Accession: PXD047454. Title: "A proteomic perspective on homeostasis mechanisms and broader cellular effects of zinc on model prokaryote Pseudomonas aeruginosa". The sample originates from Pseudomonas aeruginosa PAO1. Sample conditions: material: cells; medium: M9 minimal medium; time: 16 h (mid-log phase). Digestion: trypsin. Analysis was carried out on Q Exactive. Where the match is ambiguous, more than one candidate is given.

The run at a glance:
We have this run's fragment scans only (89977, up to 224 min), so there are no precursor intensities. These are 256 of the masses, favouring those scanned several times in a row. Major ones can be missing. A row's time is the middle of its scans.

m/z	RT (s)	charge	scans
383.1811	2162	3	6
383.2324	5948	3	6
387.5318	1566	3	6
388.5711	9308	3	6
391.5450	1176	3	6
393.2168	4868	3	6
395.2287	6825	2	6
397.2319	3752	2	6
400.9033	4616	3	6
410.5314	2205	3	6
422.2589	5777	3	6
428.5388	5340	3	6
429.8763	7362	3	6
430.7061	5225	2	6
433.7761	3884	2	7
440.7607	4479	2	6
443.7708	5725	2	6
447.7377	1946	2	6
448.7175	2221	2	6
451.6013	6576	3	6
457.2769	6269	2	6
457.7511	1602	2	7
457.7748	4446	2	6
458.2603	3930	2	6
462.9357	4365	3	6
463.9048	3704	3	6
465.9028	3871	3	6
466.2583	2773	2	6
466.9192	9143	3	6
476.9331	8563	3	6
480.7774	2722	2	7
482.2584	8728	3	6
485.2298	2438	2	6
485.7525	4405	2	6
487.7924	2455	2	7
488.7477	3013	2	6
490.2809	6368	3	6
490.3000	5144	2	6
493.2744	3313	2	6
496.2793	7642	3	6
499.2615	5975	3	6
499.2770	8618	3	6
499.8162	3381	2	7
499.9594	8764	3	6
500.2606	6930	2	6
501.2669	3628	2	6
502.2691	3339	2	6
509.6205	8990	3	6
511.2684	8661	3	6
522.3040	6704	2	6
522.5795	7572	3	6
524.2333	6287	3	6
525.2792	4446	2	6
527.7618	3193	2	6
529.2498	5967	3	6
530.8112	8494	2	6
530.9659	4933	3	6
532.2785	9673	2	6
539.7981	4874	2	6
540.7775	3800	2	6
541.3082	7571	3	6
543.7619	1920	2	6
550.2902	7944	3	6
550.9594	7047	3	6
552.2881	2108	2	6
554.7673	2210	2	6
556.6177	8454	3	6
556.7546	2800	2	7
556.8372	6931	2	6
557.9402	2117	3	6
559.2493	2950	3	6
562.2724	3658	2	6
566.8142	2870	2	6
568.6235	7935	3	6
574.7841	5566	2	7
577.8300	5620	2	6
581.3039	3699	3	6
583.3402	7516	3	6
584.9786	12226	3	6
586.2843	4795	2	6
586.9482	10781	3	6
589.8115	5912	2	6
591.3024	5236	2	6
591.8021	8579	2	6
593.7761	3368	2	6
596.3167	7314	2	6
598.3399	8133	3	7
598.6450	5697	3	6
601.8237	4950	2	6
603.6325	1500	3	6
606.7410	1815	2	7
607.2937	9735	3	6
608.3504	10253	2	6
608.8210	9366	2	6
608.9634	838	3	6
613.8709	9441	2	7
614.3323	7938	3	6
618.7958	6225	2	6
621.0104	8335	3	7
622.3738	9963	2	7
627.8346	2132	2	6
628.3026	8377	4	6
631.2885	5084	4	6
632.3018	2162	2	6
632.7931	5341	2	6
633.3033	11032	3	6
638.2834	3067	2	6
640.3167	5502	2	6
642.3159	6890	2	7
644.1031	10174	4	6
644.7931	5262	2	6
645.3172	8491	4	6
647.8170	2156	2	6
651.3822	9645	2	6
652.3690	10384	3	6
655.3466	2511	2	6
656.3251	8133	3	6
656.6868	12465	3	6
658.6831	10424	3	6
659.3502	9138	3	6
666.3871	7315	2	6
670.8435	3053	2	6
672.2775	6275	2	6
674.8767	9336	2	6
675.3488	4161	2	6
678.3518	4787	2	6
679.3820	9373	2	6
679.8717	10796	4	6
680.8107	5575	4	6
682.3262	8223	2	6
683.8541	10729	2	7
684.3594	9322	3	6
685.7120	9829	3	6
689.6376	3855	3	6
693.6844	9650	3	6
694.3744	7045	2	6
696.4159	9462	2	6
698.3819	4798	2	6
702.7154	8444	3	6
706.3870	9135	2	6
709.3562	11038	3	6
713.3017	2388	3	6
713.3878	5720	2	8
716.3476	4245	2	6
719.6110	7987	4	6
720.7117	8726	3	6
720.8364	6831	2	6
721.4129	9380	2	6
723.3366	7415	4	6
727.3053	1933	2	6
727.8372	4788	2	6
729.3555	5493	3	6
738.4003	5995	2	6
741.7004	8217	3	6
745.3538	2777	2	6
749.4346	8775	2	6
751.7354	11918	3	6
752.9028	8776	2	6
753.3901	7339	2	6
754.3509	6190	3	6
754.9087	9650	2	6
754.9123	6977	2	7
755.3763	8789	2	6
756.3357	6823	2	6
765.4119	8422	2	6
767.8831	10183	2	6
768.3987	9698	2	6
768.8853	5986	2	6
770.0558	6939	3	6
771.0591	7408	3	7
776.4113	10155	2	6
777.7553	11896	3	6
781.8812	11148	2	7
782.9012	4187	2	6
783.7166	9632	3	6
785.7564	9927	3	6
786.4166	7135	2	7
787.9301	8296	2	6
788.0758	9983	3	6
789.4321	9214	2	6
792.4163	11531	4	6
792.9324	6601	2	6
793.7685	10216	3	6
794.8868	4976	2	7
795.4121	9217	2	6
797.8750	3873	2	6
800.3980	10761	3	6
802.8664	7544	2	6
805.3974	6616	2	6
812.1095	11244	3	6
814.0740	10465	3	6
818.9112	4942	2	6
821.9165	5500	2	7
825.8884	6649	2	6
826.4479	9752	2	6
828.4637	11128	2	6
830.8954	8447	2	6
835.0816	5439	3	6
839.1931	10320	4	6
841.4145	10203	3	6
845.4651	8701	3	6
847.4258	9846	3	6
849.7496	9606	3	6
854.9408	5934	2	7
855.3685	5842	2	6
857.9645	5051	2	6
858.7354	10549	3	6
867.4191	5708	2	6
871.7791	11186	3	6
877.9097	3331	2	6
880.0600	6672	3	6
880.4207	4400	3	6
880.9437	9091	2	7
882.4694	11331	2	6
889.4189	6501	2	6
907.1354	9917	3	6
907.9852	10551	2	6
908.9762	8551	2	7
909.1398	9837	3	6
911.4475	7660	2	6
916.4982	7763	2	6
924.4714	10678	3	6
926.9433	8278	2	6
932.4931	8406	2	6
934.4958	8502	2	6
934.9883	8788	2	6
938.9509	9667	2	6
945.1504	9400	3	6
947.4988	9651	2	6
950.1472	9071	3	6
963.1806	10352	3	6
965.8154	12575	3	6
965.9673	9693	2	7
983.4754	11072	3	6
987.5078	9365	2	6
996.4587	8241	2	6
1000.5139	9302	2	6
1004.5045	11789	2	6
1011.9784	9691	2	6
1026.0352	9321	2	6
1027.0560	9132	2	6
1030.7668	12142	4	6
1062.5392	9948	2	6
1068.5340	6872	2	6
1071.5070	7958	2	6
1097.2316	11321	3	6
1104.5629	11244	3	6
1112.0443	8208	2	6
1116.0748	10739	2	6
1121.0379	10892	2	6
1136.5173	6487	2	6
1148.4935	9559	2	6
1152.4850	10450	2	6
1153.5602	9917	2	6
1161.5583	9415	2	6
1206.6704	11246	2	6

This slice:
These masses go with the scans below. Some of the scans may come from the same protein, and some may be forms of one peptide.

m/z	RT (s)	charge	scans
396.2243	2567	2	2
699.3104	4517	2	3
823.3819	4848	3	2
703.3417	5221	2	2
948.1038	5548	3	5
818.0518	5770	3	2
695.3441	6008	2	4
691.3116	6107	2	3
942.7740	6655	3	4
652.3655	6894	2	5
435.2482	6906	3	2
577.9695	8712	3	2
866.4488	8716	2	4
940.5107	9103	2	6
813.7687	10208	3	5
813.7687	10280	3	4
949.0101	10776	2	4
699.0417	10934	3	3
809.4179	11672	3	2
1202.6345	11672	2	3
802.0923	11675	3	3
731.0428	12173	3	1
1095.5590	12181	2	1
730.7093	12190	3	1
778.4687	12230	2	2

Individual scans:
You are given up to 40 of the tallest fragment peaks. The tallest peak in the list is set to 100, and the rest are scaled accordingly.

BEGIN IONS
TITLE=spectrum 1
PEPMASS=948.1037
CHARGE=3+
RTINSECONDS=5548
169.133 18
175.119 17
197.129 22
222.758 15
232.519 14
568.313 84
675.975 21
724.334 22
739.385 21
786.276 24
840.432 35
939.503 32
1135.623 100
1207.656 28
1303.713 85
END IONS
Sequence: VGDGDSGPNTGGM(ox)GAYSPAPVVTAEVHQR 0.60
From: Phosphoribosylamine--glycine ligase (purD, Q9HUV8), if the peptide is right
Peaks accounted for:
- y1, 175.119
- y6, 739.385
- y7, 840.432
- y8, 939.503
- y10, 1135.623
- y10 2+, 568.313
- y12, 1303.713
- int. PV-CO, 169.133
- int. PV, 197.129

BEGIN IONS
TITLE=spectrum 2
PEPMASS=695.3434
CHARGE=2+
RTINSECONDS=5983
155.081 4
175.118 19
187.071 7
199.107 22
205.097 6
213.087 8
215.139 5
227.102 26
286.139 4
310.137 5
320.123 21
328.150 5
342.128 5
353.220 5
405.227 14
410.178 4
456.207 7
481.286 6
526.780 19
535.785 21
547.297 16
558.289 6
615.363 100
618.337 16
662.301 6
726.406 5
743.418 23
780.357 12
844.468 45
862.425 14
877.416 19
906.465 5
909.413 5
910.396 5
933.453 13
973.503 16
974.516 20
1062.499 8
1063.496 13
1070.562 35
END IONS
Sequence: FGDPETQPIMVR 0.99
From: Phosphoribosylamine--glycine ligase (purD, Q9HUV8)
Peaks accounted for:
- y1, 175.118
- y3, 405.227
- y5, 615.363
- y6, 743.418
- y7, 844.468
- y8, 973.503
- y9, 1070.562
- y9 2+, 535.785
- b2, 205.097
- b3, 320.123
- y9-H2O 2+, 526.780
- int. PE-CO, 199.107
- int. DP, 213.087
- int. PE, 227.102
- int. PET-H2O, 310.137
- int. PET, 328.150
- int. DPE, 342.128
- int. PETQ, 456.207

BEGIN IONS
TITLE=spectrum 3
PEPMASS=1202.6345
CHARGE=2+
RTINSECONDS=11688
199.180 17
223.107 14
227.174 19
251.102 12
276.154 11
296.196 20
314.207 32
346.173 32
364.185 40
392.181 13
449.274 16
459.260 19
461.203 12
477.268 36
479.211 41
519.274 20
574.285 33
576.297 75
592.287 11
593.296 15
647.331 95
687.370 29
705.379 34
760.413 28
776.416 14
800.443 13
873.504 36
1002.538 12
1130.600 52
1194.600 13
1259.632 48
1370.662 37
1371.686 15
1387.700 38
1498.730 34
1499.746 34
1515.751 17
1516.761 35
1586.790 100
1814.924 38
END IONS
Sequence: ILSYLDIAQQEGAELLAGGSVEK 0.99
From: Acetaldehyde dehydrogenase (exaC, Q9ZAA1)
Peaks accounted for:
- y2, 276.154
- y5, 519.274
- y6, 576.297
- y7, 647.331
- y8, 760.413
- y9, 873.504
- y10, 1002.538
- y12, 1130.600
- y13, 1259.632
- y14, 1387.700
- y15, 1515.751
- y16, 1586.790
- y18, 1814.924
- b2, 227.174
- b3, 314.207
- b4, 477.268
- b6, 705.379
- y14-NH3, 1370.662
- y15-NH3, 1498.730
- b3-H2O, 296.196
- b4-H2O, 459.260
- b6-H2O, 687.370
- b7-H2O, 800.443
- a2, 199.180
- a4, 449.274
- int. SY-CO, 223.107
- int. SY, 251.102
- int. LSY-H2O, 346.173
- int. LSY, 364.185
- int. YLD, 392.181
- int. SYLD, 479.211

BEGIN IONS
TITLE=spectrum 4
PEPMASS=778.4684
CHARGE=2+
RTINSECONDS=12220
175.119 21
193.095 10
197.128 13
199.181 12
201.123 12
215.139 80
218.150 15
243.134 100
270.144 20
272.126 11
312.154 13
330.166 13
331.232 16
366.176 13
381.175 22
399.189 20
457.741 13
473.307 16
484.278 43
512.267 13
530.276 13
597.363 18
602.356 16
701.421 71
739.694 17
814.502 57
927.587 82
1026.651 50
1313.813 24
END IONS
Sequence: LESSLVLLVEAALAK 0.99
From: Phosphoribosylamine--glycine ligase (purD, Q9HUV8)
Peaks accounted for:
- y2, 218.150
- y3, 331.232
- y5, 473.307
- y6, 602.356
- y7, 701.421
- y8, 814.502
- y9, 927.587
- y10, 1026.651
- y13, 1313.813
- b2, 243.134
- b3, 330.166
- b5, 530.276
- y2-NH3, 201.123
- b3-H2O, 312.154
- b4-H2O, 399.189
- b5-H2O, 512.267
- a2, 215.139
- int. EAA, 272.126

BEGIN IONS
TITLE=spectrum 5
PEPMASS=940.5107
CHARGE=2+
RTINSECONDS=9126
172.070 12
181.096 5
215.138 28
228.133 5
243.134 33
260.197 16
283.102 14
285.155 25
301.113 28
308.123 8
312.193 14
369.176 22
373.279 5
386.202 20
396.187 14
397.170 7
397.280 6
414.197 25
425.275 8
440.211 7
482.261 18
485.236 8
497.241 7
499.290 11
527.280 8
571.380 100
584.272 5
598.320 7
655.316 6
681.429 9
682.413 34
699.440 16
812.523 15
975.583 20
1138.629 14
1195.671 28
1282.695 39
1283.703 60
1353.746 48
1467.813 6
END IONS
Sequence: LEGNLASGYYIQPTLLK 0.99
From: Acetaldehyde dehydrogenase (exaC, Q9ZAA1)
Peaks accounted for:
- y2, 260.197
- y3, 373.279
- y5, 571.380
- y6, 699.440
- y7, 812.523
- y8, 975.583
- y10, 1195.671
- y11, 1282.695
- y12, 1353.746
- b2, 243.134
- b4, 414.197
- b5, 527.280
- b6, 598.320
- y6-H2O, 681.429
- y6-NH3, 682.413
- b4-H2O, 396.187
- b4-NH3, 397.170
- a2, 215.138
- a4, 386.202
- a5, 499.290
- int. GN, 172.070
- int. NL, 228.133
- int. EGN-H2O, 283.102
- int. GNL, 285.155
- int. EGN, 301.113
- int. SGY, 308.123
- int. PTL, 312.193
- int. PTLL, 425.275
- int. GYYI, 497.241
- y11 isotope, 1283.703

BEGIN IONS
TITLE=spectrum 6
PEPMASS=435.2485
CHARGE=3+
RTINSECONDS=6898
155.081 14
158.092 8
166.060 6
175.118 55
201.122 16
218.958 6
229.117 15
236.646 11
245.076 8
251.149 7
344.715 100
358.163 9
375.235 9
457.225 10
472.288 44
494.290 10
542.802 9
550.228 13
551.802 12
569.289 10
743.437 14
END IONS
Sequence: VLDEVIYPTVR 0.90
From: Phosphoribosylamine--glycine ligase (purD, Q9HUV8)
Peaks accounted for:
- y1, 175.118
- y3, 375.235
- y4, 472.288
- y4 2+, 236.646
- b4, 457.225
- y1-NH3, 158.092
- int. LDE, 358.163

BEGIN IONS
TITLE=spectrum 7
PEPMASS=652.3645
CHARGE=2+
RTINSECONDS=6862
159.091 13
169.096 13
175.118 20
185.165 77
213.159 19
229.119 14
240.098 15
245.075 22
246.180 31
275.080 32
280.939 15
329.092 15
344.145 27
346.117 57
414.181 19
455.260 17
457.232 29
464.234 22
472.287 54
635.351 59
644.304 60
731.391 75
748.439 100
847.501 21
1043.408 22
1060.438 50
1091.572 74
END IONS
The same neutral mass as scan 6, at another charge. Recurring here: scan 6's b4, y1 and y4.
Sequence: VLDEVIYPTVR 0.99
From: Phosphoribosylamine--glycine ligase (purD, Q9HUV8)
Peaks accounted for:
- y1, 175.118
- y4, 472.287
- y5, 635.351
- y6, 748.439
- y7, 847.501
- y9, 1091.572
- b2, 213.159
- b4, 457.232
- y4-NH3, 455.260
- a2, 185.165
- int. LD, 229.119
- int. DE, 245.075
- int. DEV, 344.145

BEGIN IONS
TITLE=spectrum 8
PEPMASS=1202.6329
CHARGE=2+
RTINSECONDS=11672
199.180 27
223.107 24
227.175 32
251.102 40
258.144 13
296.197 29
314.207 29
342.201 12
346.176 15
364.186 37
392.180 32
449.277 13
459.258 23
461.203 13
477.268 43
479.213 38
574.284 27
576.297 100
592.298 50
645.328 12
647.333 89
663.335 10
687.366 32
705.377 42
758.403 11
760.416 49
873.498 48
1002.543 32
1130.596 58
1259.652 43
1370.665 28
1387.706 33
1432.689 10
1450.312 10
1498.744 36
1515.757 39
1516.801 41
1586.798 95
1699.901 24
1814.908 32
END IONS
The same precursor as scan 3 and at about the same time. Recurring here: that scan's y9, y10, y12, y13, y14, y15, y16 and y18.
Sequence: ILSYLDIAQQEGAELLAGGSVEK 0.99
From: Acetaldehyde dehydrogenase (exaC, Q9ZAA1)
Peaks accounted for:
- y6, 576.297
- y7, 647.333
- y8, 760.416
- y9, 873.498
- y10, 1002.543
- y12, 1130.596
- y13, 1259.652
- y14, 1387.706
- y15, 1515.757
- y16, 1586.798
- y17, 1699.901
- y18, 1814.908
- b2, 227.175
- b3, 314.207
- b4, 477.268
- b6, 705.377
- y2-H2O, 258.144
- y14-NH3, 1370.665
- y15-NH3, 1498.744
- b3-H2O, 296.197
- b4-H2O, 459.258
- b6-H2O, 687.366
- a2, 199.180
- a4, 449.277
- int. SY-CO, 223.107
- int. SY, 251.102
- int. LDI, 342.201
- int. LSY-H2O, 346.176
- int. LSY, 364.186
- int. YLD, 392.180
- int. SYLD, 479.213

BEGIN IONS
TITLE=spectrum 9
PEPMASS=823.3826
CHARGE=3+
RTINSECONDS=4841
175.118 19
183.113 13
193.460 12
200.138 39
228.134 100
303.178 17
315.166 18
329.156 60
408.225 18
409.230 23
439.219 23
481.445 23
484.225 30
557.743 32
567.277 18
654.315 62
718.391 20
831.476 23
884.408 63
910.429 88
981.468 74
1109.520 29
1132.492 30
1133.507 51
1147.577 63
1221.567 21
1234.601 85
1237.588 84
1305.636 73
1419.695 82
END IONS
Sequence: RGDPLDTETM(ox)VGAQASQQQYEK 0.90
From: Acetaldehyde dehydrogenase (exaC, Q9ZAA1)
Peaks accounted for:
- y3, 439.219
- y4, 567.277
- y7, 910.429
- y8, 981.468
- y9, 1109.520
- y11, 1237.588
- b3, 329.156
- b6, 654.315
- b8, 884.408
- b10, 1132.492
- b9-H2O 2+, 484.225
- b10-H2O 2+, 557.743
- int. VGA, 228.134

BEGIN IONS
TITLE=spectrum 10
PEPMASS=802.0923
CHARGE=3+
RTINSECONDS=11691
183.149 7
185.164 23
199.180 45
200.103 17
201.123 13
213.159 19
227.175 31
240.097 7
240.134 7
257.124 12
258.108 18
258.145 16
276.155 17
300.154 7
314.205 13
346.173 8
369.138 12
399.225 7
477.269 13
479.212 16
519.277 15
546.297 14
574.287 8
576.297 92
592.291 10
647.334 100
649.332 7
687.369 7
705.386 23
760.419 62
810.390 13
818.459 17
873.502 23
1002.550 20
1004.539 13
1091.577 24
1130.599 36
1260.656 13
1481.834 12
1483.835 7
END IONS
Same neutral mass as scan 3, in a different charge state and at about the same time. Shared peaks include scan 3's y2, y5, y6, y7, y8, y9, y10 and y12.
Sequence: ILSYLDIAQQEGAELLAGGSVEK 0.98
From: Acetaldehyde dehydrogenase (exaC, Q9ZAA1)
Peaks accounted for:
- y2, 276.155
- y5, 519.277
- y6, 576.297
- y7, 647.334
- y8, 760.419
- y9, 873.502
- y10, 1002.550
- y12, 1130.599
- b2, 227.175
- b3, 314.205
- b4, 477.269
- b6, 705.386
- b7, 818.459
- y2-H2O, 258.145
- b6-H2O, 687.369
- a2, 199.180
- int. AQ, 200.103
- int. LS, 201.123
- int. QE-H2O, 240.097
- int. QQ, 257.124
- int. QE, 258.108
- int. DIA, 300.154
- int. SYLD, 479.212

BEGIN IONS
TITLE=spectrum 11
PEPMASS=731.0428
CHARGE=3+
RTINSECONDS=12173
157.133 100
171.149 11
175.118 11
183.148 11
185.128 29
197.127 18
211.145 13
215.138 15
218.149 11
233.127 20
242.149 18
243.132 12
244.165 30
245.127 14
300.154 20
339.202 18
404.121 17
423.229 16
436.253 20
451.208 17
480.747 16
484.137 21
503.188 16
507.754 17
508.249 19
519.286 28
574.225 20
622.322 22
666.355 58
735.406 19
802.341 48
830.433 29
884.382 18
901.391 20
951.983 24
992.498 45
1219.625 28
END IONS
Sequence: C(cam)ENVAIDVLALEQLADFAAK picked at isotope +1 0.99
From: Phosphoribosylamine--glycine ligase (purD, Q9HUV8)
Peaks accounted for:
- y2, 218.149
- y4, 436.253
- y6, 622.322
- y7, 735.406
- y9, 992.498
- b3, 404.121
- b4, 503.188
- b5, 574.225
- b7, 802.341
- b8, 901.391
- y8-H2O 2+, 423.229
- b8-NH3, 884.382
- int. AID, 300.154

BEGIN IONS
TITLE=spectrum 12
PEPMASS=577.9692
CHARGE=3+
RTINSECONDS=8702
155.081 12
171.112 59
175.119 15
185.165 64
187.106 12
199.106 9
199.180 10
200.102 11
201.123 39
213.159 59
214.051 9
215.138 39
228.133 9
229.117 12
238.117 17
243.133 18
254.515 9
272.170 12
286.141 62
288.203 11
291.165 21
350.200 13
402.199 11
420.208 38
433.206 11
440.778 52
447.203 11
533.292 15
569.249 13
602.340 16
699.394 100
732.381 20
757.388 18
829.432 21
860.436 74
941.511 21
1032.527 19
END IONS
Sequence: GLDIFGPTAGAAQLEGSK 0.90
From: Phosphoribosylamine--glycine ligase (purD, Q9HUV8)
Peaks accounted for:
- y3, 291.165
- y4, 420.208
- y5, 533.292
- y7, 732.381
- y9, 860.436
- y11, 1032.527
- b2, 171.112
- b3, 286.141
- y4-H2O, 402.199
- int. AGA, 200.102
- int. DIFG, 433.206

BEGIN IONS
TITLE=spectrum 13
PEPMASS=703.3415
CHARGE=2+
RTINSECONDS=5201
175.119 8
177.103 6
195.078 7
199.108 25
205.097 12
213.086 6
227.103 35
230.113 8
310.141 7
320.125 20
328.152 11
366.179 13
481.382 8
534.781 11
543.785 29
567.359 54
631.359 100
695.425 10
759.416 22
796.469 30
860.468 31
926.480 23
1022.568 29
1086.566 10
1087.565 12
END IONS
Compared with scan 2, the neutral mass is about 16.00 Da heavier. Shared peaks include scan 2's b2, b3 and y1. Moved by the same mass, divided by the ion's charge: scan 2's y5 to 631.359, y6 to 759.416, y7 to 860.468, y9 to 1086.566, y9 2+ to 543.785.
Sequence: FGDPETQPIM(ox)VR 0.99
From: Phosphoribosylamine--glycine ligase (purD, Q9HUV8)
Peaks accounted for:
- y1, 175.119
- y5, 631.359
- y6, 759.416
- y7, 860.468
- y9, 1086.566
- y9 2+, 543.785
- b2, 205.097
- b3, 320.125
- y5-CH4SO, 567.359
- y6-CH4SO, 695.425
- y7-CH4SO, 796.469
- y9-CH4SO, 1022.568
- y9-H2O 2+, 534.781
- a2, 177.103
- int. PE-CO, 199.108
- int. DP, 213.086
- int. PE, 227.103
- int. TQ, 230.113
- int. PET-H2O, 310.141
- int. PET, 328.152
- y9 isotope, 1087.565

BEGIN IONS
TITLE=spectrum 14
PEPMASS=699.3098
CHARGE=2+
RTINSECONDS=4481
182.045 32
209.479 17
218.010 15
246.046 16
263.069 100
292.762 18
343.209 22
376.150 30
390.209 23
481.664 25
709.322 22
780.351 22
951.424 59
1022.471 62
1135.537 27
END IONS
Sequence: DM(ox)LAGNAFGDAGSR 0.90
From: Phosphoribosylamine--glycine ligase (purD, Q9HUV8)
Peaks accounted for:
- y4, 390.209
- y7, 709.322
- y8, 780.351
- y10, 951.424
- y11, 1022.471
- y12, 1135.537
- b2, 263.069
- b3, 376.150

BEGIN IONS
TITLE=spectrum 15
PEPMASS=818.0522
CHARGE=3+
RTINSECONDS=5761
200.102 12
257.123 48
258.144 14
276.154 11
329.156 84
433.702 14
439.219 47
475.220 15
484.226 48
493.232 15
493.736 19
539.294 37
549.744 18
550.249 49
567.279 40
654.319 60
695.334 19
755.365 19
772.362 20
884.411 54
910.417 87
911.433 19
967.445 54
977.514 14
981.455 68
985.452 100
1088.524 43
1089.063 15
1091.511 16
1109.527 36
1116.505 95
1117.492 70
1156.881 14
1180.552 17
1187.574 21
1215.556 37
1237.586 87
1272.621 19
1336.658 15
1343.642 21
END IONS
Against scan 9, the neutral mass is about 15.99 Da lighter. Shared peaks include that scan's b6, b8, y3, y4, y7, y8, y9 and y11. Shifted by that mass: scan 9's b10 to 1116.505.
Sequence: RGDPLDTETMVGAQASQQQYEK 0.99
From: Acetaldehyde dehydrogenase (exaC, Q9ZAA1)
Peaks accounted for:
- y2, 276.154
- y3, 439.219
- y4, 567.279
- y5, 695.334
- y7, 910.417
- y8, 981.455
- y9, 1109.527
- y10, 1180.552
- y11, 1237.586
- y12, 1336.658
- b3, 329.156
- b5, 539.294
- b6, 654.319
- b7, 755.365
- b8, 884.411
- b9, 985.452
- b9 2+, 493.232
- b10, 1116.505
- b11, 1215.556
- b13, 1343.642
- y2-H2O, 258.144
- y4-NH3, 550.249
- y9-H2O, 1091.511
- b8-H2O 2+, 433.702
- b9-H2O, 967.445
- b9-H2O 2+, 484.226
- b10-H2O 2+, 549.744
- a11, 1187.574
- int. AQ, 200.102
- int. QQ, 257.123

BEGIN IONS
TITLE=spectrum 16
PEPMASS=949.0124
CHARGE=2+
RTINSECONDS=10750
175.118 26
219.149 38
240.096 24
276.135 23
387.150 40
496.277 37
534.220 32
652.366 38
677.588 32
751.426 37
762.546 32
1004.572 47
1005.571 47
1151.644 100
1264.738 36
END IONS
Sequence: VFQEEIFGPVVGVTTFK 0.90
From: Acetaldehyde dehydrogenase (exaC, Q9ZAA1)
Peaks accounted for:
- y4, 496.277
- y6, 652.366
- y7, 751.426
- y10, 1004.572
- y11, 1151.644
- y12, 1264.738
- a2, 219.149
- int. FQ, 276.135
- int. QEE, 387.150
- int. FQEE, 534.220
- y10 isotope, 1005.571

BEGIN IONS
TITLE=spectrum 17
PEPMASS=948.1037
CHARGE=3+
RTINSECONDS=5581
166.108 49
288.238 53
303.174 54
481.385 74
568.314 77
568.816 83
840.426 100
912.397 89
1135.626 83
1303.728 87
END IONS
Sequence: VGDGDSGPNTGGM(ox)GAYSPAPVVTAEVHQR 0.60
From: Phosphoribosylamine--glycine ligase (purD, Q9HUV8), if the peptide is right
Peaks accounted for:
- y2, 303.174
- y7, 840.426
- y10, 1135.626
- y10 2+, 568.314
- y12, 1303.728
- y10 2+ isotope, 568.816

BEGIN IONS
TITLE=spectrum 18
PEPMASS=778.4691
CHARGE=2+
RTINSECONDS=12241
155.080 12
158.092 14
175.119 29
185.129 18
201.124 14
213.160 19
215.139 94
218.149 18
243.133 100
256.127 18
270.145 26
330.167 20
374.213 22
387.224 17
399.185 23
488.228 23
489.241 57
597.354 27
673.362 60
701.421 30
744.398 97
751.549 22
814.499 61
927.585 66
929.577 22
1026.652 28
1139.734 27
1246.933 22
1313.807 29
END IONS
Same precursor as scan 4 and at about the same time. Shared peaks include that scan's b2, b3, y2, y7, y8, y9, y10 and y13.
Sequence: LESSLVLLVEAALAK 0.99
From: Phosphoribosylamine--glycine ligase (purD, Q9HUV8)
Peaks accounted for:
- y2, 218.149
- y7, 701.421
- y8, 814.499
- y9, 927.585
- y10, 1026.652
- y11, 1139.734
- y13, 1313.807
- b2, 243.133
- b3, 330.167
- y2-NH3, 201.124
- b4-H2O, 399.185
- a2, 215.139
- int. AL, 185.129
- int. LV, 213.160
- int. SSLV, 387.224

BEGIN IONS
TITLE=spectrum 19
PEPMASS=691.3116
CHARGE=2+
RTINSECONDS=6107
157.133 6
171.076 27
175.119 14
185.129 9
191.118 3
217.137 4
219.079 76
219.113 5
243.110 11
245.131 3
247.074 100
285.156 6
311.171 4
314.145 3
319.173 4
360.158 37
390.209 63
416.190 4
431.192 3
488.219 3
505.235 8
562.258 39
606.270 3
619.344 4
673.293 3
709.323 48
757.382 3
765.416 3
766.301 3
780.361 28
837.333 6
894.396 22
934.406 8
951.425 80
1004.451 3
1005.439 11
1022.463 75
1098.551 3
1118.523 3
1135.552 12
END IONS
Relative to scan 14, the neutral mass is about 16.00 Da lighter. Recurring here: that scan's y4, y7, y8, y10, y11 and y12. Moved by the same mass: scan 14's b2 to 247.074, b3 to 360.158.
Sequence: DMLAGNAFGDAGSR 0.99
From: Phosphoribosylamine--glycine ligase (purD, Q9HUV8)
Peaks accounted for:
- y1, 175.119
- y3, 319.173
- y4, 390.209
- y5, 505.235
- y6, 562.258
- y7, 709.323
- y8, 780.361
- y9, 894.396
- y10, 951.425
- y11, 1022.463
- y12, 1135.552
- b2, 247.074
- b3, 360.158
- b4, 431.192
- b5, 488.219
- b7, 673.293
- y10-NH3, 934.406
- y11-H2O, 1004.451
- y11-NH3, 1005.439
- y12-NH3, 1118.523
- a2, 219.079
- int. LA-CO, 157.133
- int. LA, 185.129
- int. AF-CO, 191.118
- int. ML-CO, 217.137
- int. AF, 219.113
- int. AGN, 243.110
- int. ML, 245.131
- int. AGNA, 314.145

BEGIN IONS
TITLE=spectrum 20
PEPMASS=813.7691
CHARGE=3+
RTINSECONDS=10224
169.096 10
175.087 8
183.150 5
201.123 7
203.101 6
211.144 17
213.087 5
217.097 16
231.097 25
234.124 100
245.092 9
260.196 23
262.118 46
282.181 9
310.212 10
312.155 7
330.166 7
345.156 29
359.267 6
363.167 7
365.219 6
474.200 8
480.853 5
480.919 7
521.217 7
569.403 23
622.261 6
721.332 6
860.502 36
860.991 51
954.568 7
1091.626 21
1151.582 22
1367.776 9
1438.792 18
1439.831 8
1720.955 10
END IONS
Sequence: NFTEVEPALAYLHEQGAPIVIK 0.90
From: Phosphoribosylamine--glycine ligase (purD, Q9HUV8)
Peaks accounted for:
- y2, 260.196
- y3, 359.267
- y5, 569.403
- y9, 954.568
- y10, 1091.626
- y12, 1367.776
- y13, 1438.792
- y16 2+, 860.502
- b2, 262.118
- b3, 363.167
- b2-NH3, 245.092
- b3-H2O, 345.156
- b4-H2O, 474.200
- a2, 234.124
- int. PA, 169.096
- int. PI-CO, 183.150
- int. TE-CO, 203.101
- int. PI, 211.144
- int. TE-H2O, 213.087
- int. TE, 231.097
- int. PAL, 282.181
- int. PIV, 310.212
- int. TEV-H2O, 312.155
- int. TEV, 330.166

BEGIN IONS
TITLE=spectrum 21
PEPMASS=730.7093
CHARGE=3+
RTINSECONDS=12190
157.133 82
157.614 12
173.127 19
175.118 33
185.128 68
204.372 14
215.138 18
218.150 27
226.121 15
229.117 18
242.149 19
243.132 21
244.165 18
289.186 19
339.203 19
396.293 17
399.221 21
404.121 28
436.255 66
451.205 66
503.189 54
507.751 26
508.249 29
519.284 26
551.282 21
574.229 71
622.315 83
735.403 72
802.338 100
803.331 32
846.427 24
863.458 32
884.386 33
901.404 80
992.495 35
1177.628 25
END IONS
Sequence: C(cam)ENVAIDVLALEQLADFAAK 0.99
From: Phosphoribosylamine--glycine ligase (purD, Q9HUV8)
Peaks accounted for:
- y2, 218.150
- y3, 289.186
- y4, 436.255
- y5, 551.282
- y6, 622.315
- y7, 735.403
- y8, 863.458
- y9, 992.495
- b3, 404.121
- b4, 503.189
- b5, 574.229
- b7, 802.338
- b8, 901.404
- y8-NH3, 846.427
- b8-NH3, 884.386
- int. AI-CO, 157.133
- int. AI, 185.128
- int. LE-CO, 215.138
- int. ID, 229.117
- int. QL, 242.149
- int. LE, 243.132
- int. VAID, 399.221

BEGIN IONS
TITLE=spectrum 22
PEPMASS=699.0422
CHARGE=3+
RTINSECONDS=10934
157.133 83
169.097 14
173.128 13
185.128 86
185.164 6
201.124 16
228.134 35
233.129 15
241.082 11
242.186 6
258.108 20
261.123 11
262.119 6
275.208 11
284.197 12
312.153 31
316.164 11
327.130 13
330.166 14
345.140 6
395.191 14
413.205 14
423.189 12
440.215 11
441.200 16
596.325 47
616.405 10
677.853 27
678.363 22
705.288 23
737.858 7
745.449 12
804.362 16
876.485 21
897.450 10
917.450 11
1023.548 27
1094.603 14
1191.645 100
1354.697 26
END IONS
Sequence: ALVQESIYPAFMEEVLKK 0.99
From: Acetaldehyde dehydrogenase (exaC, Q9ZAA1)
Peaks accounted for:
- y2, 275.208
- y5, 616.405
- y6, 745.449
- y7, 876.485
- y8, 1023.548
- y9, 1094.603
- y10, 1191.645
- y10 2+, 596.325
- y11, 1354.697
- y11 2+, 677.853
- b2, 185.128
- b3, 284.197
- y15-H2O 2+, 897.450
- a2, 157.133
- int. PA, 169.097
- int. SI-CO, 173.128
- int. SI, 201.124
- int. VQ, 228.134
- int. YP-CO, 233.129
- int. LK, 242.186
- int. QE, 258.108
- int. YP, 261.123
- int. ESI-H2O, 312.153
- int. PAF, 316.164
- int. QES-H2O, 327.130
- int. ESI, 330.166
- int. QES, 345.140
- int. PAFMEE, 705.288

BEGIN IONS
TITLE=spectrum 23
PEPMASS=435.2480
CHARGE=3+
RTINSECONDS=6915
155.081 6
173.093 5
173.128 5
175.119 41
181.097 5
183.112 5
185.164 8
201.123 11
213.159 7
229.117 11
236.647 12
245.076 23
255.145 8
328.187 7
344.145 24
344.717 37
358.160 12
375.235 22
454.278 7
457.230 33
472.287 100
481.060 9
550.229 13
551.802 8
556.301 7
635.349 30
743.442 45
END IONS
The same precursor as scan 6 and at about the same time. Shared peaks include scan 6's b4, y1, y3, y4 and y4 2+.
Sequence: VLDEVIYPTVR 0.99
From: Phosphoribosylamine--glycine ligase (purD, Q9HUV8)
Peaks accounted for:
- y1, 175.119
- y3, 375.235
- y4, 472.287
- y4 2+, 236.647
- y5, 635.349
- b2, 213.159
- b3, 328.187
- b4, 457.230
- b5, 556.301
- y4-H2O, 454.278
- a2, 185.164
- int. TV-CO, 173.128
- int. TV-H2O, 183.112
- int. TV, 201.123
- int. LD, 229.117
- int. DE, 245.076
- int. DEV, 344.145
- int. LDE, 358.160

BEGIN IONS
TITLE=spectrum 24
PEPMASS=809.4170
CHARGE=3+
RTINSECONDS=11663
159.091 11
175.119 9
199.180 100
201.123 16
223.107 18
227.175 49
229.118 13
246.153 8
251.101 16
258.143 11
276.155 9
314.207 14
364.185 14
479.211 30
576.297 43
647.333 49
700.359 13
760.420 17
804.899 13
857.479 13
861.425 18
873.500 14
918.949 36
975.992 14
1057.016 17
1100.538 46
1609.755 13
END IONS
Sequence: ILSYLDIAQQEGAELLAGGSVEK, carrying a sodium ion in place of a proton (+21.982 Da) at an undetermined site 0.40
From: Acetaldehyde dehydrogenase (exaC, Q9ZAA1), if the peptide is right
Peaks accounted for:
- y2, 276.155
- y6, 576.297
- y7, 647.333
- y8, 760.420
- y9, 873.500
- y16 2+, 804.899
- y17 2+, 861.425
- y18 2+, 918.949
- y20 2+, 1057.016
- y21 2+, 1100.538
- b2, 227.175
- b3, 314.207
- y2-H2O, 258.143
- a2, 199.180
- int. LS, 201.123
- int. SY-CO, 223.107
- int. LD, 229.118
- int. SY, 251.101
- int. LSY, 364.185
- int. SYLD, 479.211

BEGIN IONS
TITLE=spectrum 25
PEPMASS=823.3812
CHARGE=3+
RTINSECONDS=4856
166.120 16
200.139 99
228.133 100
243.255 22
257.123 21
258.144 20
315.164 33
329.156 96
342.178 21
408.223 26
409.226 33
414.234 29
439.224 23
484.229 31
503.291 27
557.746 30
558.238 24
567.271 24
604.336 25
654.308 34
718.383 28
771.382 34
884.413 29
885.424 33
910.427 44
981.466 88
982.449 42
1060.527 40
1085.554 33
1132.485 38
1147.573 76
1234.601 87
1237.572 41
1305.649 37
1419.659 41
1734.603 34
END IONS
Same precursor as scan 9 and at about the same time. The peaks in common include scan 9's b6, b8, b10, y3, y4, y7, y8 and y11.
Sequence: RGDPLDTETM(ox)VGAQASQQQYEK 0.90
From: Acetaldehyde dehydrogenase (exaC, Q9ZAA1)
Peaks accounted for:
- y3, 439.224
- y4, 567.271
- y7, 910.427
- y8, 981.466
- y11, 1237.572
- b3, 329.156
- b6, 654.308
- b8, 884.413
- b10, 1132.485
- y2-H2O, 258.144
- b9-H2O 2+, 484.229
- b10-H2O 2+, 557.746
- b10-NH3 2+, 558.238
- int. GAQ, 257.123
Probable second peptide in the scan: NLNASSNDLNTSLQR (2+, m/z 823.91): b2 228.133, b3 342.178, y4 503.291, y5 604.336, y6 718.383, y10 1147.573, y11 1234.601

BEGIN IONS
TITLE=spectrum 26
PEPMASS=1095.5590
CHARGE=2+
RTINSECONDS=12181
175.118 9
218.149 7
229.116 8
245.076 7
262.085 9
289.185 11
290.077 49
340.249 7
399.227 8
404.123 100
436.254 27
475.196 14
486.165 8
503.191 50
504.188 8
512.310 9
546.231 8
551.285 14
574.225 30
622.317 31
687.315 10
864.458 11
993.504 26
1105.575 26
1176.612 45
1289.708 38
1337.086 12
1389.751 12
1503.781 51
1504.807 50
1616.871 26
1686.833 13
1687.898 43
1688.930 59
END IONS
Same neutral mass as scan 21, in a different charge state and at about the same time. Recurring here: that scan's b3, b4, b5, y2, y3, y4, y5 and y6.
Sequence: C(cam)ENVAIDVLALEQLADFAAK 0.99
From: Phosphoribosylamine--glycine ligase (purD, Q9HUV8)
Peaks accounted for:
- y2, 218.149
- y3, 289.185
- y4, 436.254
- y5, 551.285
- y6, 622.317
- y10, 1105.575
- y11, 1176.612
- y12, 1289.708
- y14, 1503.781
- y15, 1616.871
- y16, 1687.898
- b2, 290.077
- b3, 404.123
- b4, 503.191
- b5, 574.225
- b6, 687.315
- b4-NH3, 486.165
- a2, 262.085
- a4, 475.196
- a5, 546.231
- int. ID, 229.116

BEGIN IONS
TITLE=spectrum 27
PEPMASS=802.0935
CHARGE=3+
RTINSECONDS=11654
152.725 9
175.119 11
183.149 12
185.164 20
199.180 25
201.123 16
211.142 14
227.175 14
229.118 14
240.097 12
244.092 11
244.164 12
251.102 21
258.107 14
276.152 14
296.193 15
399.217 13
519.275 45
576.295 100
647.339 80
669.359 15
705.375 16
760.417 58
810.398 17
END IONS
The same precursor as scan 10. The peaks in common include that scan's b2, b6, y2, y5, y6, y7 and y8.
Sequence: ILSYLDIAQQEGAELLAGGSVEK 0.90
From: Acetaldehyde dehydrogenase (exaC, Q9ZAA1)
Peaks accounted for:
- y2, 276.152
- y5, 519.275
- y6, 576.295
- y7, 647.339
- y8, 760.417
- b2, 227.175
- b6, 705.375
- b3-H2O, 296.193
- a2, 199.180
- int. LS, 201.123
- int. LD, 229.118
- int. QE-H2O, 240.097
- int. SY, 251.102
- int. QE, 258.107

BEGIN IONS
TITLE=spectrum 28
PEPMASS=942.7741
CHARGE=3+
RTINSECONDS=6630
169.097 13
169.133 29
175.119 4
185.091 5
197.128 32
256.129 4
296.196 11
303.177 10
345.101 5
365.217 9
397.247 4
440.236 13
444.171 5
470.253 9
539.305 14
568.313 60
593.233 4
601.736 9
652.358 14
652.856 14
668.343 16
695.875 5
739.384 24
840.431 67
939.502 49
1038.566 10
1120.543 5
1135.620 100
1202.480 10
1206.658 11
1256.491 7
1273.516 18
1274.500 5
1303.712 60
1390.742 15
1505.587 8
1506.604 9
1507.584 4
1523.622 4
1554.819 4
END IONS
Sequence: VGDGDSGPNTGGMGAYSPAPVVTAEVHQR 0.99
From: Phosphoribosylamine--glycine ligase (purD, Q9HUV8)
Peaks accounted for:
- y1, 175.119
- y2, 303.177
- y3, 440.236
- y4, 539.305
- y5, 668.343
- y6, 739.384
- y7, 840.431
- y8, 939.502
- y8 2+, 470.253
- y9, 1038.566
- y10, 1135.620
- y10 2+, 568.313
- y11, 1206.658
- y12, 1303.712
- y12 2+, 652.358
- y13, 1390.742
- y13 2+, 695.875
- b5, 444.171
- b14, 1202.480
- b15, 1273.516
- b15-NH3, 1256.491
- b17-H2O, 1505.587
- int. PA, 169.097
- int. PV-CO, 169.133
- int. SP, 185.091
- int. PV, 197.128
- int. SPA, 256.129
- int. PVV, 296.196
- int. GDGD, 345.101
- int. PAPV, 365.217
- int. PVVT, 397.247
- y12 2+ isotope, 652.856
- b17-H2O isotope, 1506.604

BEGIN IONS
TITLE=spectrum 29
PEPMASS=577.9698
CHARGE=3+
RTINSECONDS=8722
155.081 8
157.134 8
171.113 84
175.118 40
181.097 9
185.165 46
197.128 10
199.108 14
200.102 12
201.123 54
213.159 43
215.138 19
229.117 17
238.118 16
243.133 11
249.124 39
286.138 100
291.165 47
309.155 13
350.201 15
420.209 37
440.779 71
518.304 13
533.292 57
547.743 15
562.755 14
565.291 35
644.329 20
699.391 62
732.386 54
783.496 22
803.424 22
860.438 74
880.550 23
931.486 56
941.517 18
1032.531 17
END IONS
The same precursor as scan 12 and at about the same time. The peaks in common include that scan's b2, b3, y3, y4, y5, y7, y9 and y11.
Sequence: GLDIFGPTAGAAQLEGSK 0.99
From: Phosphoribosylamine--glycine ligase (purD, Q9HUV8)
Peaks accounted for:
- y3, 291.165
- y4, 420.209
- y5, 533.292
- y7, 732.386
- y8, 803.424
- y9, 860.438
- y10, 931.486
- y11, 1032.531
- y12 2+, 565.291
- b2, 171.113
- b3, 286.138
- y6-NH3, 644.329
- int. GP, 155.081
- int. PT-H2O, 181.097
- int. PT, 199.108
- int. AQ, 200.102
- int. LD-CO, 201.123
- int. LE-CO, 215.138
- int. LD, 229.117
- int. LE, 243.133

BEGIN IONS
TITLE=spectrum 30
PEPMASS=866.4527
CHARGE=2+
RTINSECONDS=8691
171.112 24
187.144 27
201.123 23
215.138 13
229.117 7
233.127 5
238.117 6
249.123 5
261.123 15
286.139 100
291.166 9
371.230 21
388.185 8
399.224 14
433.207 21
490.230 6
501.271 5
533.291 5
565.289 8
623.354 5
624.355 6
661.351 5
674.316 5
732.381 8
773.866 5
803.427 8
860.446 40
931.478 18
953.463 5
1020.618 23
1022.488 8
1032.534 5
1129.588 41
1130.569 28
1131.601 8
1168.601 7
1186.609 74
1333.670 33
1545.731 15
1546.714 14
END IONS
Same neutral mass as scan 29, in a different charge state. Recurring here: scan 29's y3, y5, y7, y8, y9, y10, y11 and y12 2+.
Sequence: GLDIFGPTAGAAQLEGSK 0.99
From: Phosphoribosylamine--glycine ligase (purD, Q9HUV8)
Peaks accounted for:
- y3, 291.166
- y5, 533.291
- y6, 661.351
- y7, 732.381
- y8, 803.427
- y9, 860.446
- y10, 931.478
- y11, 1032.534
- y12, 1129.588
- y12 2+, 565.289
- y13, 1186.609
- y14, 1333.670
- b2, 171.112
- b3, 286.139
- b4, 399.224
- y13-H2O, 1168.601
- a4, 371.230
- int. LD-CO, 201.123
- int. LD, 229.117
- int. DIFG, 433.207

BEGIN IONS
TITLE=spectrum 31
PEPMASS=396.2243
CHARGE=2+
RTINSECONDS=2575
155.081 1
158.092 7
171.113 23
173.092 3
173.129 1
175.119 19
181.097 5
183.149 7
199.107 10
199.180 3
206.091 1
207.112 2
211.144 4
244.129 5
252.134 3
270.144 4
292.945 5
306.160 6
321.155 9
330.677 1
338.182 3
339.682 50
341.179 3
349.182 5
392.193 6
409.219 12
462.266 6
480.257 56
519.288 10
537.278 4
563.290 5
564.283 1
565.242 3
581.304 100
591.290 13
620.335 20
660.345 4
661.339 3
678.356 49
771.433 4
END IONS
Sequence: IPTAAYR 0.99
From: Phosphoribosylamine--glycine ligase (purD, Q9HUV8)
Peaks accounted for:
- y1, 175.119
- y2, 338.182
- y3, 409.219
- y4, 480.257
- y5, 581.304
- y6, 678.356
- y6 2+, 339.682
- b2, 211.144
- y1-NH3, 158.092
- y2-NH3, 321.155
- y3-NH3, 392.193
- y5-H2O, 563.290
- y5-NH3, 564.283
- y6-H2O, 660.345
- y6-H2O 2+, 330.677
- a2, 183.149
- int. TA-H2O, 155.081
- int. TA, 173.092
- int. PT-H2O, 181.097
- int. PT, 199.107
- int. TAA, 244.129
- int. PTA-H2O, 252.134
- int. PTA, 270.144
- int. PTAA, 341.179
Probable second peptide in the scan: GITGLSSR (2+, m/z 395.72): b2 171.113, y3 349.182, y4 462.266, y5 519.288, y6 620.335

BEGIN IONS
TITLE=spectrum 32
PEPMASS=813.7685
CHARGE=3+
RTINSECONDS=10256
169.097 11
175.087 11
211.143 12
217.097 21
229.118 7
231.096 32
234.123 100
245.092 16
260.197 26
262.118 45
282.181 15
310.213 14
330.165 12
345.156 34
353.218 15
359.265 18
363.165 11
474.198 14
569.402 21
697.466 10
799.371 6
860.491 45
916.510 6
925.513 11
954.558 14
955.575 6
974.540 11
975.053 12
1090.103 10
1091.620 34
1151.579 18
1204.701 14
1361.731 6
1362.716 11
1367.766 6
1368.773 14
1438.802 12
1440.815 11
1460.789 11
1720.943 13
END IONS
The same precursor as scan 20. Shared peaks include scan 20's y2, y3, y5, y9, y10, y12, y13 and y16 2+.
Sequence: NFTEVEPALAYLHEQGAPIVIK 0.99
From: Phosphoribosylamine--glycine ligase (purD, Q9HUV8)
Peaks accounted for:
- y2, 260.197
- y3, 359.265
- y5, 569.402
- y9, 954.558
- y10, 1091.620
- y11, 1204.701
- y12, 1367.766
- y13, 1438.802
- y16 2+, 860.491
- y18 2+, 974.540
- b2, 262.118
- b3, 363.165
- b2-NH3, 245.092
- b3-H2O, 345.156
- b4-H2O, 474.198
- a2, 234.123
- int. PA, 169.097
- int. PI, 211.143
- int. EV, 229.118
- int. TE, 231.096
- int. PAL, 282.181
- int. PIV, 310.213
- int. TEV, 330.165
- int. PALA, 353.218

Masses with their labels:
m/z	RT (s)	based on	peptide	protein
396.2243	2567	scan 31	IPTAAYR	purD
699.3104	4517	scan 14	DM(ox)LAGNAFGDAGSR	purD
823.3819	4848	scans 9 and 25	RGDPLDTETM(ox)VGAQASQQQYEK	exaC
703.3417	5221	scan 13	FGDPETQPIM(ox)VR	purD
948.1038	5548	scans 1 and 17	VGDGDSGPNTGGM(ox)GAYSPAPVVTAEVHQR (uncertain)	purD, if the peptide is right
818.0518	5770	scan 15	RGDPLDTETMVGAQASQQQYEK	exaC
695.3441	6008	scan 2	FGDPETQPIMVR	purD
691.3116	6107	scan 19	DMLAGNAFGDAGSR	purD
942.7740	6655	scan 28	VGDGDSGPNTGGMGAYSPAPVVTAEVHQR	purD
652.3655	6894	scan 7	VLDEVIYPTVR	purD
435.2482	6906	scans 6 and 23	VLDEVIYPTVR	purD
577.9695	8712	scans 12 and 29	GLDIFGPTAGAAQLEGSK	purD
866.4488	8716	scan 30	GLDIFGPTAGAAQLEGSK	purD
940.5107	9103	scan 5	LEGNLASGYYIQPTLLK	exaC
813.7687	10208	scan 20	NFTEVEPALAYLHEQGAPIVIK	purD
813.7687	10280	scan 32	NFTEVEPALAYLHEQGAPIVIK	purD
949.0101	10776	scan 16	VFQEEIFGPVVGVTTFK	exaC
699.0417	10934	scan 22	ALVQESIYPAFMEEVLKK	exaC
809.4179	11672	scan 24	ILSYLDIAQQEGAELLAGGSVEK with a sodium ion in place of a proton (+21.982 Da); the site is not settled (only a guess)	exaC, if the peptide is right
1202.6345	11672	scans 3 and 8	ILSYLDIAQQEGAELLAGGSVEK	exaC
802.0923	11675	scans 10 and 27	ILSYLDIAQQEGAELLAGGSVEK	exaC
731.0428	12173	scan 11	C(cam)ENVAIDVLALEQLADFAAK picked at isotope +1	purD
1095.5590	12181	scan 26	C(cam)ENVAIDVLALEQLADFAAK	purD
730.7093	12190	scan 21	C(cam)ENVAIDVLALEQLADFAAK	purD
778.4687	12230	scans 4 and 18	LESSLVLLVEAALAK	purD

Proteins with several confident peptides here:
- Scans 2, 4, 6, 7, 11, 12, 13, 14, 18, 19, 20, 21, 23, 26, 28, 29, 30, 31 and 32: 9 peptides of Phosphoribosylamine--glycine ligase (purD, Q9HUV8). These scans cover residues 43-62, 87-104, 116-144, 169-182, 217-256 and 290-316 of its 429 residues. Scans 1 and 17 may belong here too.
- Scans 3, 5, 8, 9, 10, 15, 16, 22, 25 and 27: 5 peptides of Acetaldehyde dehydrogenase (exaC, Q9ZAA1). These scans cover residues 307-324, 330-391 and 398-414 of its 506 residues. Scan 24 may belong here too.